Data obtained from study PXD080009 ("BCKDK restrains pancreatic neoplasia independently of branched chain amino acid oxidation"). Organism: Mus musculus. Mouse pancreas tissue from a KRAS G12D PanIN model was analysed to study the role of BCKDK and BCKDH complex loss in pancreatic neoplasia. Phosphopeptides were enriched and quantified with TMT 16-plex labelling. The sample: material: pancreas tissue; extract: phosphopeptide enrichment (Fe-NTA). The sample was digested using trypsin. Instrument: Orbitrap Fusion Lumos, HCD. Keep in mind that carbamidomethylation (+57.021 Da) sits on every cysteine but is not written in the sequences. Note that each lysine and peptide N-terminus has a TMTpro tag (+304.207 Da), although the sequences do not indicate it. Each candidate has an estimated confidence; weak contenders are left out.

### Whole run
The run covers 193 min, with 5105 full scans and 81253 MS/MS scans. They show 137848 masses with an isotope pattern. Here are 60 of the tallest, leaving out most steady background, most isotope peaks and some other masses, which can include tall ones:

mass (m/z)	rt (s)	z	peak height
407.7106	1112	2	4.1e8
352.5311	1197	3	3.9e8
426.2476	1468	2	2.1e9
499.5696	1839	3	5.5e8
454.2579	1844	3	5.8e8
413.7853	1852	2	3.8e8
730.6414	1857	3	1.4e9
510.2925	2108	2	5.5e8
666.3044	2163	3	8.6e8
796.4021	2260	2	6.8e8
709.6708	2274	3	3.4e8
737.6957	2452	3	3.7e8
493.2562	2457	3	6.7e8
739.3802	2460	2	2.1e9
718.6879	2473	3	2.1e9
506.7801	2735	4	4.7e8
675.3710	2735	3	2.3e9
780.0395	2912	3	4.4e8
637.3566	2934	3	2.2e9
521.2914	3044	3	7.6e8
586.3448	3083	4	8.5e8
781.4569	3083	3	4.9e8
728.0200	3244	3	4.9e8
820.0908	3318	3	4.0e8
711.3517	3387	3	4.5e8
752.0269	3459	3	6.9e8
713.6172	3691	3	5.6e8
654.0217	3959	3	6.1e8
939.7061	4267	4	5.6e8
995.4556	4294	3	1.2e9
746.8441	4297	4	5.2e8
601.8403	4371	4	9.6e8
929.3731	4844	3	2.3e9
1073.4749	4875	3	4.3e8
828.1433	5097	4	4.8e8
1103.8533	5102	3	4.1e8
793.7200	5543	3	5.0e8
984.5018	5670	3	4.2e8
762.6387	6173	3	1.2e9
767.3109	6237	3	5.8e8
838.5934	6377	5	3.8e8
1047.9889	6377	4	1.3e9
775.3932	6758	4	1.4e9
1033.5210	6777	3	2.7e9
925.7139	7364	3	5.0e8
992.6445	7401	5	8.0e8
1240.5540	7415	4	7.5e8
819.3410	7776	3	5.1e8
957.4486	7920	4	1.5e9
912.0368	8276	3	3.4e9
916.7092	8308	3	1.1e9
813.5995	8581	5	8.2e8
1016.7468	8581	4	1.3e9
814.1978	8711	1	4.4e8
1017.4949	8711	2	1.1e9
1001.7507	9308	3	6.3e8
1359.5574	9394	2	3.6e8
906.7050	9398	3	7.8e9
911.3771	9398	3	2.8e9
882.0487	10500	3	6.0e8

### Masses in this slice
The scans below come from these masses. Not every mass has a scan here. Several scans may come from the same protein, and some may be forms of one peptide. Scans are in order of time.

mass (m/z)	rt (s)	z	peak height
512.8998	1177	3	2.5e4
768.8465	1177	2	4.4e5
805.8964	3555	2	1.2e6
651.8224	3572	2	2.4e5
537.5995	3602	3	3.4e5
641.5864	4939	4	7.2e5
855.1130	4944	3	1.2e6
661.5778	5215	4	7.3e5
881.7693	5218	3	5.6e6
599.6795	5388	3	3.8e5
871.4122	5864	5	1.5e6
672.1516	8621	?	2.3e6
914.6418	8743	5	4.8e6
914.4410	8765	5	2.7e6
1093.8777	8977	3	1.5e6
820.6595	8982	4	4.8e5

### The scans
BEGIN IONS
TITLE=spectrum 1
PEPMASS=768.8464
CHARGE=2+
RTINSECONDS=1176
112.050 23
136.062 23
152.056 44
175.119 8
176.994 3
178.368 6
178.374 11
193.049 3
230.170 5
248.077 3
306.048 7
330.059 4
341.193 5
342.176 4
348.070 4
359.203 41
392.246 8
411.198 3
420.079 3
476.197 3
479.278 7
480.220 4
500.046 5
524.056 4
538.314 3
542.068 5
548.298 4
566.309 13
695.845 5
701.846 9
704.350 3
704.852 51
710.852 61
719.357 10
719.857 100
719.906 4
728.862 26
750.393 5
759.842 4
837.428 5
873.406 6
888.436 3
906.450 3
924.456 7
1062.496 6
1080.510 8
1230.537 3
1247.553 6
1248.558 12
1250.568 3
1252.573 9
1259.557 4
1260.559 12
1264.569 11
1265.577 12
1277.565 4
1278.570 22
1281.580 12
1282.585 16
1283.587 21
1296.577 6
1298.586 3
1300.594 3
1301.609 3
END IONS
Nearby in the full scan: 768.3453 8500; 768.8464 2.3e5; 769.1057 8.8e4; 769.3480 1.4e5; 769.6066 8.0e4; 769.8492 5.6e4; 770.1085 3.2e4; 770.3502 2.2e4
Peak labels:
* 175.119 = y1+ +R
* 359.203 = y3+ +PS
* 392.246 = b1+ +S
* 479.278 = b2+ +S
* 566.309 = b3+ +S
* 750.393 = b5+ +PS
* 837.428 = b6+ +S
* 924.456 = b7+ +S
* 341.193 = y3-H2O+
* 342.176 = y3-NH3+
* 873.406 = y9-H3PO4+
* 548.298 = b3-H2O+
* 906.450 = b7-H2O+
* 1080.510 = b9-H3PO4+
* 538.314 = a3+
* 719.857 = prec-H3PO4++
* 759.842 = prec-H2O++
Candidate: SSSPSSSSS[+79.9663]PSR
Conf.: strong
Source protein: Apoptotic chromatin condensation inducer in the nucleus (Acin1, Q9JIX8)

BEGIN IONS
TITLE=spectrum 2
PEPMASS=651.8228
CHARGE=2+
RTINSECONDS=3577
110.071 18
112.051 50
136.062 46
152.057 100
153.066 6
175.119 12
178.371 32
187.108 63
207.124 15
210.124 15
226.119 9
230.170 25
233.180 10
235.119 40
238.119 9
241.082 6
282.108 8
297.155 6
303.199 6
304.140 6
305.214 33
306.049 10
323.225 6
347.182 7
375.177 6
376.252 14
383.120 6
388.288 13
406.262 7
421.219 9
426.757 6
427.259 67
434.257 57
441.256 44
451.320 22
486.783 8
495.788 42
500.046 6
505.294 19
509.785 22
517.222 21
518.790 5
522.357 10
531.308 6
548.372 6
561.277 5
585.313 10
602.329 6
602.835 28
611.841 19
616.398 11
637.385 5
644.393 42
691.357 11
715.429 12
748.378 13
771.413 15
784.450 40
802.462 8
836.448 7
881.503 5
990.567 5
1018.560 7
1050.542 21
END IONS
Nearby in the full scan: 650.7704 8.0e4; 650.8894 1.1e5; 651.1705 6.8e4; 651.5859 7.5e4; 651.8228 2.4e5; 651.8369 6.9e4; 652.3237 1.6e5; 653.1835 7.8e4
Peak labels:
* 187.108 = y2+ +PA
* 421.219 = y4+ +PH
* 434.257 = b1+ +E
* 531.308 = b2+ +P
* 644.393 = b3+ +L
* 715.429 = b4+ +A
* 561.277 = y6-H3PO4+
* 771.413 = y8-H3PO4+
* 784.450 = b5-H3PO4+
* 881.503 = b6-H3PO4+
* 1018.560 = b7-H3PO4+
* 509.785 = b7-H3PO4++
* 406.262 = a1+
* 616.398 = a3+
* 602.835 = prec-H3PO4++
* 110.071 = imm. H
* 305.214 = intact tag
Candidate: EPLAS[+79.9663]PHPA
Conf.: very strong
Source protein: Apoptotic chromatin condensation inducer in the nucleus (Acin1, Q9JIX8)

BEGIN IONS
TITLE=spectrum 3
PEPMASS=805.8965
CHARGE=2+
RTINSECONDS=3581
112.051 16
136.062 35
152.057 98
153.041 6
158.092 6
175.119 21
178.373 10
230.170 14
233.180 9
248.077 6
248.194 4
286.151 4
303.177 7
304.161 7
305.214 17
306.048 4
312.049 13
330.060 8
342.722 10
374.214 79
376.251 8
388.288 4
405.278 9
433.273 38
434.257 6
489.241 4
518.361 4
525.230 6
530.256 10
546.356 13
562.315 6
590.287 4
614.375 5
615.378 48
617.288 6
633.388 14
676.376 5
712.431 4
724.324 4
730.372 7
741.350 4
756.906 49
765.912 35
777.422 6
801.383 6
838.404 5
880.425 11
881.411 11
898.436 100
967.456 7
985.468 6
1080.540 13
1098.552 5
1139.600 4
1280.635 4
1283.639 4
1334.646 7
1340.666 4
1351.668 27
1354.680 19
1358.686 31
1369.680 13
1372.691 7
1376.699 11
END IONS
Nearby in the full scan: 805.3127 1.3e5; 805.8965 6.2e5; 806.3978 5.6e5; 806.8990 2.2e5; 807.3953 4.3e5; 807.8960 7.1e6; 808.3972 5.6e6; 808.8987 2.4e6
Peak labels:
* 175.119 = y1+ +R
* 303.177 = y3+ +GA
* 374.214 = y4+ +A
* 489.241 = y5+ +D
* 590.287 = y6+ +T
* 801.383 = y8+ +PN
* 898.436 = y9+ +P
* 433.273 = b1+ +Q
* 546.356 = b2+ +L
* 158.092 = y1-NH3+
* 286.151 = y3-NH3+
* 880.425 = y9-H2O+
* 881.411 = y9-NH3+
* 967.456 = y10-H3PO4+
* 1080.540 = y11-H3PO4+
* 615.378 = b3-H3PO4+
* 712.431 = b4-H3PO4+
* 1139.600 = b8-H3PO4+
* 405.278 = a1+
* 518.361 = a2+
* 756.906 = prec-H3PO4++
* 525.230 = PPNTD internal
* 305.214 = intact tag
Candidate: QLS[+79.9663]PPNTDAGAR
Conf.: very strong
Source protein: Apoptotic chromatin condensation inducer in the nucleus (Acin1, Q9JIX8)

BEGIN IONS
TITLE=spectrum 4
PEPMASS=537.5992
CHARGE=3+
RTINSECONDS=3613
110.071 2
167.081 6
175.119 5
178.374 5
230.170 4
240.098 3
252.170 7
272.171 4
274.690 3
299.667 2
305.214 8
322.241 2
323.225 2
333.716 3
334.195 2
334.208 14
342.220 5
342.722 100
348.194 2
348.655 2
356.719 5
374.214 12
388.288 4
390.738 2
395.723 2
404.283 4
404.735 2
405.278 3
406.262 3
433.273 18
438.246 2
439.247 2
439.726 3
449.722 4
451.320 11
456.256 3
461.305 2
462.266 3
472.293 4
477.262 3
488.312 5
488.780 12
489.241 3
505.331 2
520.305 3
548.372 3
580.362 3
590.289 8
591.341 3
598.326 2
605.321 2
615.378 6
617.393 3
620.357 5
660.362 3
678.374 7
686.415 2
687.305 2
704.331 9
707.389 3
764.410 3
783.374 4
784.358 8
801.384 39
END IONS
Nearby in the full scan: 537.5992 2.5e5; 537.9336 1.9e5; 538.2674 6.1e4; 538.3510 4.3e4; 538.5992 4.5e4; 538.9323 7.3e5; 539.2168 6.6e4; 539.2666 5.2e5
Same neutral mass as scan 3, in a different charge state. Shared peaks include that scan's b1+, y1+, y4+, y5+, y6+ and y8+.
Peak labels:
* 175.119 = y1+ +R
* 374.214 = y4+ +AGA
* 489.241 = y5+ +D
* 590.289 = y6+ +T
* 704.331 = y7+ +N
* 801.384 = y8+ +P
* 449.722 = y9++ +P
* 433.273 = b1+ +Q
* 687.305 = y7-NH3+
* 783.374 = y8-H2O+
* 784.358 = y8-NH3+
* 615.378 = b3-H3PO4+
* 405.278 = a1+
* 305.214 = intact tag
Candidate: QLS[+79.9663]PPNTDAGAR
Conf.: very strong
Source protein: Apoptotic chromatin condensation inducer in the nucleus (Acin1, Q9JIX8)

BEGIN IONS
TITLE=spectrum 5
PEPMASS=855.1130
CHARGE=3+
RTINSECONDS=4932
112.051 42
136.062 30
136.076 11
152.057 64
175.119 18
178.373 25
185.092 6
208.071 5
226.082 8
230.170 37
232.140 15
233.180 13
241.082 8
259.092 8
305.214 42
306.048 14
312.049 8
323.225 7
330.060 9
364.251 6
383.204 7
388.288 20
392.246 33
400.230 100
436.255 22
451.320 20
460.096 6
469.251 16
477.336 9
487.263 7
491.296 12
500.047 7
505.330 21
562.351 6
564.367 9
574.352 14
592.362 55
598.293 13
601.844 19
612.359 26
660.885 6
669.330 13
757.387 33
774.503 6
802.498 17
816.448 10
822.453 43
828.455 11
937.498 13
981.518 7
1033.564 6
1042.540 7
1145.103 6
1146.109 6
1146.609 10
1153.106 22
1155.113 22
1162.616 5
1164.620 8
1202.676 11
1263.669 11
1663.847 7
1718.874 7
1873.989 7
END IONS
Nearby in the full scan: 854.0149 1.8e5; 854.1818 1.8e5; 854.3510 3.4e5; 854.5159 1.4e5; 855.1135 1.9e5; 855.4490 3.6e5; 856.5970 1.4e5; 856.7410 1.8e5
Peak labels:
* 175.119 = y1+ +R
* 232.140 = y2+ +G
* 400.230 = y4+ +PA
* 392.246 = b1+ +S
* 505.330 = b2+ +L
* 592.362 = b3+ +S
* 802.498 = b5+ +PL
* 1263.669 = b10+
* 383.204 = y4-NH3+
* 469.251 = y5-H3PO4+
* 598.293 = y6-H3PO4+
* 669.330 = y7-H3PO4+
* 1202.676 = y9-H3PO4+
* 601.844 = y9-H3PO4++
* 1663.847 = y14-H3PO4+
* 1873.989 = y16-H3PO4+
* 937.498 = y16-H3PO4++
* 574.352 = b3-H2O+
* 1033.564 = b15-H3PO4++
* 364.251 = a1+
* 477.336 = a2+
* 564.367 = a3+
* 774.503 = a5+
* 822.453 = prec-H3PO4+++
* 185.092 = SP internal
* 305.214 = intact tag
Candidate: SLSPLSGTTDTKAES[+79.9663]PAGR
Conf.: very strong
Source protein: Apoptotic chromatin condensation inducer in the nucleus (Acin1, Q9JIX8)

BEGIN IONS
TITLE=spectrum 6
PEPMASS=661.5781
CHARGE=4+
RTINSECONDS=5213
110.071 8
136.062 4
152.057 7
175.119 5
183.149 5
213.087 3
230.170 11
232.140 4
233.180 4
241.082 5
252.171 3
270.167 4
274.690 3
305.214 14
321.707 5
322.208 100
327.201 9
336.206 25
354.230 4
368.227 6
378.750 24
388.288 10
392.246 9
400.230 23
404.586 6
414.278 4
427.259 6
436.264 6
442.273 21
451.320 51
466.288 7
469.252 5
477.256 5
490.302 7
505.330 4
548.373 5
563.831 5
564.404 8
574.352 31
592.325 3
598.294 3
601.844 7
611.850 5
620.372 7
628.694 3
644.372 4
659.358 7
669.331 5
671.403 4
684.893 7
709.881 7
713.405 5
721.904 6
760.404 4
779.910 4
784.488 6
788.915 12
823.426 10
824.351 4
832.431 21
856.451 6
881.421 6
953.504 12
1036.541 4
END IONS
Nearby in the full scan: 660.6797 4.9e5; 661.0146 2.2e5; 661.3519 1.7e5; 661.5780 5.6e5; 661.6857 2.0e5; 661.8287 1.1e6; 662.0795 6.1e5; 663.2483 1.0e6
Compared with scan 5, this peptide measures about 79.97 Da heavier. Recurring here: that scan's b1+, b2+, y1+, y2+ and y4+.
Peak labels:
* 175.119 = y1+ +R
* 232.140 = y2+ +G
* 400.230 = y4+ +PA
* 881.421 = y14++
* 392.246 = b1+ +S
* 505.330 = b2+ +L
* 469.252 = y5-H3PO4+
* 598.294 = y6-H3PO4+
* 669.331 = y7-H3PO4+
* 601.844 = y9-H3PO4++
* 659.358 = y10-H3PO4++
* 709.881 = y11-H3PO4++
* 760.404 = y12-H3PO4++
* 788.915 = y13-H3PO4++
* 832.431 = y14-H3PO4++
* 574.352 = b3-H3PO4+
* 671.403 = b4-H3PO4+
* 784.488 = b5-H3PO4+
* 305.214 = intact tag
Candidate: SLS[+79.9663]PLSGTTDTKAES[+79.9663]PAGR
Conf.: very strong
Source protein: Apoptotic chromatin condensation inducer in the nucleus (Acin1, Q9JIX8)

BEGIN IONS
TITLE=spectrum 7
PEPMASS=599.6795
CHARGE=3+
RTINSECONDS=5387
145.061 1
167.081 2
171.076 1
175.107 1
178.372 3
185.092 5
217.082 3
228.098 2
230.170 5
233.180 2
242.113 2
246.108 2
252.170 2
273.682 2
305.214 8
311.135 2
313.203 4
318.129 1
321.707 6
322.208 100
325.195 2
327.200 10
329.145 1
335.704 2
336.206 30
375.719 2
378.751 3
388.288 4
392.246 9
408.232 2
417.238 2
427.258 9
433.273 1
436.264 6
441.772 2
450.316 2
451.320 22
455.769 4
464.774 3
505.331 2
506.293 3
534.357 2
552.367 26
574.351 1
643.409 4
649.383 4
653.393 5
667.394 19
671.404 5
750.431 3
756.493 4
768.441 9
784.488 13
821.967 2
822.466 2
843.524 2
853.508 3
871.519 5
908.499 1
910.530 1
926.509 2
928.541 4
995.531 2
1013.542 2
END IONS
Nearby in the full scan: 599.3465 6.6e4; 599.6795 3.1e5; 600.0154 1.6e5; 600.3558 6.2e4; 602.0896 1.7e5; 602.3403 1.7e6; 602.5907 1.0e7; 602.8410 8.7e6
Peak labels:
* 451.320 = y1+ +K
* 552.367 = y2+ +T
* 667.394 = y3+ +D
* 768.441 = y4+ +T
* 926.509 = y6+ +GT
* 1013.542 = y7+ +S
* 392.246 = b1+ +S
* 505.331 = b2+ +L
* 574.351 = b3+ +S[-18.0106]
* 671.404 = b4+ +P
* 784.488 = b5+ +L
* 871.519 = b6+ +S
* 928.541 = b7+ +G
* 534.357 = y2-H2O+
* 649.383 = y3-H2O+
* 325.195 = y3-H2O++
* 750.431 = y4-H2O+
* 375.719 = y4-H2O++
* 908.499 = y6-H2O+
* 995.531 = y7-H2O+
* 653.393 = b4-H2O+
* 853.508 = b6-H2O+
* 910.530 = b7-H2O+
* 643.409 = a4+
* 756.493 = a5+
* 843.524 = a6+
* 228.098 = SGT-H2O internal
* 246.108 = SGT internal
* 318.129 = TTD internal
* 305.214 = intact tag
Candidate: SLS[-18.0106]PLSGTTDTK
Conf.: strong
Source protein: Apoptotic chromatin condensation inducer in the nucleus (Acin1, Q9JIX8)

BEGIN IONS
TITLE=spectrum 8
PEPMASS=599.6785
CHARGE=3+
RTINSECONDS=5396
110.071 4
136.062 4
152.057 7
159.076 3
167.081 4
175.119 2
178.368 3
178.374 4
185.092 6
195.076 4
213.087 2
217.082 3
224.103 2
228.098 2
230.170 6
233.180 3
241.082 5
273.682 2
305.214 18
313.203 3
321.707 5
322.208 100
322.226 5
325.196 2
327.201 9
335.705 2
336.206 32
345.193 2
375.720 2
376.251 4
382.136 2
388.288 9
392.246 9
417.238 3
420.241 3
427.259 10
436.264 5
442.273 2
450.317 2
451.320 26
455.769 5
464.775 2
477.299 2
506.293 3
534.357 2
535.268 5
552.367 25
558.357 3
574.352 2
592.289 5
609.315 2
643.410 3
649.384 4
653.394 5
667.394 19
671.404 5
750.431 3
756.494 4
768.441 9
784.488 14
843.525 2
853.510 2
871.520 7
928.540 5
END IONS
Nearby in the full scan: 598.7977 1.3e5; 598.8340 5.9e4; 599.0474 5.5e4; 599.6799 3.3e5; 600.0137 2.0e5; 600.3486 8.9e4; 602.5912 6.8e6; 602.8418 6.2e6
Same precursor as scan 7 and at about the same time. The peaks in common include scan 7's b4+, b5+, b6+, b7+, y1+, y2+, y3+ and y4+.
Peak labels:
* 451.320 = y1+ +K
* 552.367 = y2+ +T
* 667.394 = y3+ +D
* 768.441 = y4+ +T
* 392.246 = b1+ +S
* 574.352 = b3+ +LS[-18.0106]
* 671.404 = b4+ +P
* 784.488 = b5+ +L
* 871.520 = b6+ +S
* 928.540 = b7+ +G
* 534.357 = y2-H2O+
* 649.384 = y3-H2O+
* 325.196 = y3-H2O++
* 750.431 = y4-H2O+
* 375.720 = y4-H2O++
* 653.394 = b4-H2O+
* 853.510 = b6-H2O+
* 643.410 = a4+
* 756.494 = a5+
* 843.525 = a6+
* 305.214 = intact tag
Candidate: SLS[-18.0106]PLSGTTDTK
Conf.: strong
Source protein: Apoptotic chromatin condensation inducer in the nucleus (Acin1, Q9JIX8)

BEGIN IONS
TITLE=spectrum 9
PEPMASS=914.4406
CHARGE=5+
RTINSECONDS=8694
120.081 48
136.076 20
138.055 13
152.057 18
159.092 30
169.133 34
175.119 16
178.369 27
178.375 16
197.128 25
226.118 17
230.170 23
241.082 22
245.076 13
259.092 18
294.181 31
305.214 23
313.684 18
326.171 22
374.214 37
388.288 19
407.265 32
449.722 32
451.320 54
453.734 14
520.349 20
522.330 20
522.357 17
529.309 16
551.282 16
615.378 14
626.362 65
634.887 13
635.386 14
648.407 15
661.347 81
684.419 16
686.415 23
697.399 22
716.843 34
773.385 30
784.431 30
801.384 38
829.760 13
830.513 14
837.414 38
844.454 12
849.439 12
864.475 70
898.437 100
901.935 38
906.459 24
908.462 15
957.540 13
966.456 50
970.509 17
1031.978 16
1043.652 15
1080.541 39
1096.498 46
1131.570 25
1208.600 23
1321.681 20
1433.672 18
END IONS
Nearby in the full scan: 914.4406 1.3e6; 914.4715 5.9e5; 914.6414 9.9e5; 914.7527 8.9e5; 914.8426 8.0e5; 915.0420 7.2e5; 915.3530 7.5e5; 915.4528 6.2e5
Peak labels:
* 175.119 = y1+ +R
* 374.214 = y4+ +AGA
* 801.384 = y8+
* 898.437 = y9+ +P
* 449.722 = y9++
* 716.843 = b10++
* 773.385 = b11++ +L
* 837.414 = b12++ +Q
* 901.935 = b13++ +E
* 966.456 = b14++ +E
* 1031.978 = b15++ +M
* 1096.498 = b16++ +E
* 1080.541 = y11-H3PO4+
* 1208.600 = y12-H3PO4+
* 1321.681 = y13-H3PO4+
* 864.475 = y17-H3PO4++
* 1131.570 = y22-NH3++
* 661.347 = b4-H3PO4+
* 169.133 = PV-CO internal
* 197.128 = PV internal
* 226.118 = GPA internal
* 241.082 = EE-H2O internal
* 259.092 = EE internal
* 294.181 = PPV internal
* 326.171 = EPV internal
* 407.265 = PPVL internal
* 520.349 = PPVLI internal
* 551.282 = PVEGPA internal
* 648.407 = PPVLIQ internal
* 305.214 = intact tag
Candidate: EASS[+79.9663]PPTHIQLQEEMEPVEGPAPPVLIQLS[+79.9663]PPNTDAGAR via the M+1 peak
Conf.: moderate
Could also be: EAS[+79.9663]SPPTHIQLQEEMEPVEGPAPPVLIQLS[+79.9663]PPNTDAGAR via the M+1 peak (very weak)
Source protein: Apoptotic chromatin condensation inducer in the nucleus (Acin1, Q9JIX8)

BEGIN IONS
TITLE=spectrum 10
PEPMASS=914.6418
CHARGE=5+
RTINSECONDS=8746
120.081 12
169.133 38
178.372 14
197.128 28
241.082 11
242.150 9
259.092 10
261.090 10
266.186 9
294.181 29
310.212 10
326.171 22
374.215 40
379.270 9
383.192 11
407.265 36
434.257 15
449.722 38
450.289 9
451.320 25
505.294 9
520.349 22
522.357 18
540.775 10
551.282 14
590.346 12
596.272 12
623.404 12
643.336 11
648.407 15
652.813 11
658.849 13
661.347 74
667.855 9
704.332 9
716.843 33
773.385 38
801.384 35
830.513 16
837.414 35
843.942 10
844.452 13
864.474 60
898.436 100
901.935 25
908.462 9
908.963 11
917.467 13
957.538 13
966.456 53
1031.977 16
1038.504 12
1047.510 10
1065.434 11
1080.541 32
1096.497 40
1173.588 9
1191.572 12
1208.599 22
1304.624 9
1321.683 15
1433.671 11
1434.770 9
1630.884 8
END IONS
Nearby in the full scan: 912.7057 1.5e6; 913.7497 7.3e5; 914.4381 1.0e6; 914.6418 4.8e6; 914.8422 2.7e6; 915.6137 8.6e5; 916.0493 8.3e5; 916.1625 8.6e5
Peak labels:
* 374.215 = y4+
* 704.332 = y7+ +NTD
* 801.384 = y8+ +P
* 898.436 = y9+ +P
* 449.722 = y9++
* 1065.434 = y10+ +S[+79.9663]
* 434.257 = b1+ +E
* 505.294 = b2+ +A
* 596.272 = b8++
* 1304.624 = b9+ +I
* 652.813 = b9++
* 716.843 = b10++ +Q
* 773.385 = b11++ +L
* 837.414 = b12++ +Q
* 901.935 = b13++ +E
* 966.456 = b14++ +E
* 1031.977 = b15++ +M
* 1096.497 = b16++ +E
* 1080.541 = y11-H3PO4+
* 540.775 = y11-H3PO4++
* 1208.599 = y12-H3PO4+
* 1321.683 = y13-H3PO4+
* 1434.770 = y14-H3PO4+
* 1630.884 = y16-H3PO4+
* 864.474 = y17-H3PO4++
* 661.347 = b4-H3PO4+
* 667.855 = b10-H3PO4++
* 917.467 = b14-H3PO4++
* 1047.510 = b16-H3PO4++
* 169.133 = PV-CO internal
* 197.128 = PV internal
* 241.082 = EE-H2O internal
* 242.150 = IQ internal
* 259.092 = EE internal
* 261.090 = EM internal
* 294.181 = PPV internal
* 310.212 = PVL internal
* 326.171 = EPV internal
* 383.192 = PVEG internal
* 407.265 = PPVL internal
* 520.349 = PPVLI internal
* 551.282 = PVEGPA internal
* 648.407 = PPVLIQ internal
Candidate: EASS[+79.9663]PPTHIQLQEEMEPVEGPAPPVLIQLS[+79.9663]PPNTDAGAR via the M+2 peak
Conf.: moderate
Could also be: EAS[+79.9663]SPPTHIQLQEEMEPVEGPAPPVLIQLS[+79.9663]PPNTDAGAR via the M+2 peak (very weak)
Source protein: Apoptotic chromatin condensation inducer in the nucleus (Acin1, Q9JIX8)

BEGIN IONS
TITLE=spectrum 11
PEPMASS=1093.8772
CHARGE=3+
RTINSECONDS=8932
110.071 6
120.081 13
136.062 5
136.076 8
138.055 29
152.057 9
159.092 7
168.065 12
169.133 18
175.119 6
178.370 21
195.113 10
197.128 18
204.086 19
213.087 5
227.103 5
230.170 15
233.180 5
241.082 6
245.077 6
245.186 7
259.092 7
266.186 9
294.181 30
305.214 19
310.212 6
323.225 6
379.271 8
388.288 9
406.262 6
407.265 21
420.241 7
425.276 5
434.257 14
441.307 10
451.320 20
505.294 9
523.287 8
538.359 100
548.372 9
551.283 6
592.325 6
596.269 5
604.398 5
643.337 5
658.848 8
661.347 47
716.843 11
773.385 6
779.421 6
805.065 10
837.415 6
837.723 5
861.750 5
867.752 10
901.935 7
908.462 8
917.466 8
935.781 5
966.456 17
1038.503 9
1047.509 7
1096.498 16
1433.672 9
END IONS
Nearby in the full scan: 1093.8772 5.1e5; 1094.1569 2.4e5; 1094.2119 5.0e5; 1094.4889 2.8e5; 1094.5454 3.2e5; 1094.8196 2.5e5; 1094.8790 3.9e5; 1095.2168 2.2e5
Peak labels:
* 245.186 = y2+ +LI
* 441.307 = y4+ +PV
* 538.359 = y5+ +P
* 434.257 = b1+ +E
* 505.294 = b2+ +A
* 592.325 = b3+ +S
* 596.269 = b8++
* 716.843 = b10++ +IQ
* 773.385 = b11++ +L
* 837.415 = b12++ +Q
* 901.935 = b13++ +E
* 966.456 = b14++ +E
* 1096.498 = b16++ +ME
* 661.347 = b4-H3PO4+
* 917.466 = b14-H3PO4++
* 1047.509 = b16-H3PO4++
* 406.262 = a1+
* 294.181 = PPV internal
* 310.212 = PVL internal
* 407.265 = PPVL internal
* 551.283 = PVEGPA internal
* 110.071 = imm. H
* 305.214 = intact tag
Candidate: EASS[+79.9663]PPTHIQLQEEMEPVEGPAPPVLI
Conf.: strong
Source protein: Apoptotic chromatin condensation inducer in the nucleus (Acin1, Q9JIX8)

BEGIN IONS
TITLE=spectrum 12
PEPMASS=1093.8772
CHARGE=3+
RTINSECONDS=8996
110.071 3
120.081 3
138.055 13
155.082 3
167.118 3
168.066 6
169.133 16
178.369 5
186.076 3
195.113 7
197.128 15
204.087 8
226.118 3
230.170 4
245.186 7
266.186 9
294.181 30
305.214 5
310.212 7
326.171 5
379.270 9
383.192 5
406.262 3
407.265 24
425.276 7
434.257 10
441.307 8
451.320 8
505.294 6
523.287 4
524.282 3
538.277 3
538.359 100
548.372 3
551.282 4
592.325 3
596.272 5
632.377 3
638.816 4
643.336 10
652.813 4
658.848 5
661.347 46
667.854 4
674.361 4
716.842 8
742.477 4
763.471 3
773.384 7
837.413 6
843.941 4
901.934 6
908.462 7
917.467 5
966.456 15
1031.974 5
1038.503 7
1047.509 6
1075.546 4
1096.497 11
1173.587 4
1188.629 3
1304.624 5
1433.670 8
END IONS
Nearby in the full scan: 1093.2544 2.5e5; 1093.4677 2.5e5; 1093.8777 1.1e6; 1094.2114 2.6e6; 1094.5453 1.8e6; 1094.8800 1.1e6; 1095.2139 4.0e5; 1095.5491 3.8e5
Same precursor as scan 11. Recurring here: that scan's b11++, b12++, b13++, b14++, b16++, y2+, y4+ and y5+.
Peak labels:
* 245.186 = y2+ +LI
* 441.307 = y4+ +PV
* 538.359 = y5+ +P
* 763.471 = y8+ +GPA
* 434.257 = b1+ +E
* 505.294 = b2+ +A
* 592.325 = b3+ +S
* 596.272 = b8++
* 1304.624 = b9+ +I
* 652.813 = b9++
* 716.842 = b10++ +Q
* 773.384 = b11++ +L
* 837.413 = b12++ +Q
* 901.934 = b13++ +E
* 966.456 = b14++ +E
* 1031.974 = b15++ +M
* 1096.497 = b16++ +E
* 661.347 = b4-H3PO4+
* 667.854 = b10-H3PO4++
* 917.467 = b14-H3PO4++
* 1047.509 = b16-H3PO4++
* 406.262 = a1+
* 155.082 = GP internal
* 167.118 = PP-CO internal
* 169.133 = PV-CO internal
* 195.113 = PP internal
* 197.128 = PV internal
* 226.118 = GPA internal
* 294.181 = PPV internal
* 310.212 = PVL internal
* 326.171 = EPV internal
* 383.192 = PVEG internal
* 407.265 = PPVL internal
* 551.282 = PVEGPA internal
* 674.361 = PPTHIQ internal
* 110.071 = imm. H
* 305.214 = intact tag
Candidate: EASS[+79.9663]PPTHIQLQEEMEPVEGPAPPVLI
Conf.: strong
Source protein: Apoptotic chromatin condensation inducer in the nucleus (Acin1, Q9JIX8)

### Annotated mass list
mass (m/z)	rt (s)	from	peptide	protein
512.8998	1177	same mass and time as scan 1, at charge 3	SSSPSSSSS[+79.9663]PSR	Acin1
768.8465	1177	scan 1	SSSPSSSSS[+79.9663]PSR	Acin1
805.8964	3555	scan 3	QLS[+79.9663]PPNTDAGAR	Acin1
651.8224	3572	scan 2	EPLAS[+79.9663]PHPA	Acin1
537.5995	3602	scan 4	QLS[+79.9663]PPNTDAGAR	Acin1
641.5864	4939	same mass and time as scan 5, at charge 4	SLSPLSGTTDTKAES[+79.9663]PAGR	Acin1
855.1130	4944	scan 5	SLSPLSGTTDTKAES[+79.9663]PAGR	Acin1
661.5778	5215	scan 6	SLS[+79.9663]PLSGTTDTKAES[+79.9663]PAGR	Acin1
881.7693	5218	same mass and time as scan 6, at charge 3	SLS[+79.9663]PLSGTTDTKAES[+79.9663]PAGR	Acin1
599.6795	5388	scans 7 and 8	SLS[-18.0106]PLSGTTDTK	Acin1
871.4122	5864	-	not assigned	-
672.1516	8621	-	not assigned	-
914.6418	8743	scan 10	EASS[+79.9663]PPTHIQLQEEMEPVEGPAPPVLIQLS[+79.9663]PPNTDAGAR via the M+2 peak (site uncertain)	Acin1
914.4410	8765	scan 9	EASS[+79.9663]PPTHIQLQEEMEPVEGPAPPVLIQLS[+79.9663]PPNTDAGAR via the M+1 peak (site uncertain)	Acin1
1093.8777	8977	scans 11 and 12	EASS[+79.9663]PPTHIQLQEEMEPVEGPAPPVLI	Acin1
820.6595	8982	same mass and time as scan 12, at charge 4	EASS[+79.9663]PPTHIQLQEEMEPVEGPAPPVLI	Acin1

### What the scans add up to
- Scans 1, 2, 3, 4, 5, 6, 7, 8, 9, 10, 11 and 12: 7 peptides of Apoptotic chromatin condensation inducer in the nucleus (Acin1, Q9JIX8). These scans cover residues 425-472, 477-495 and 581-592 of its 1338 residues.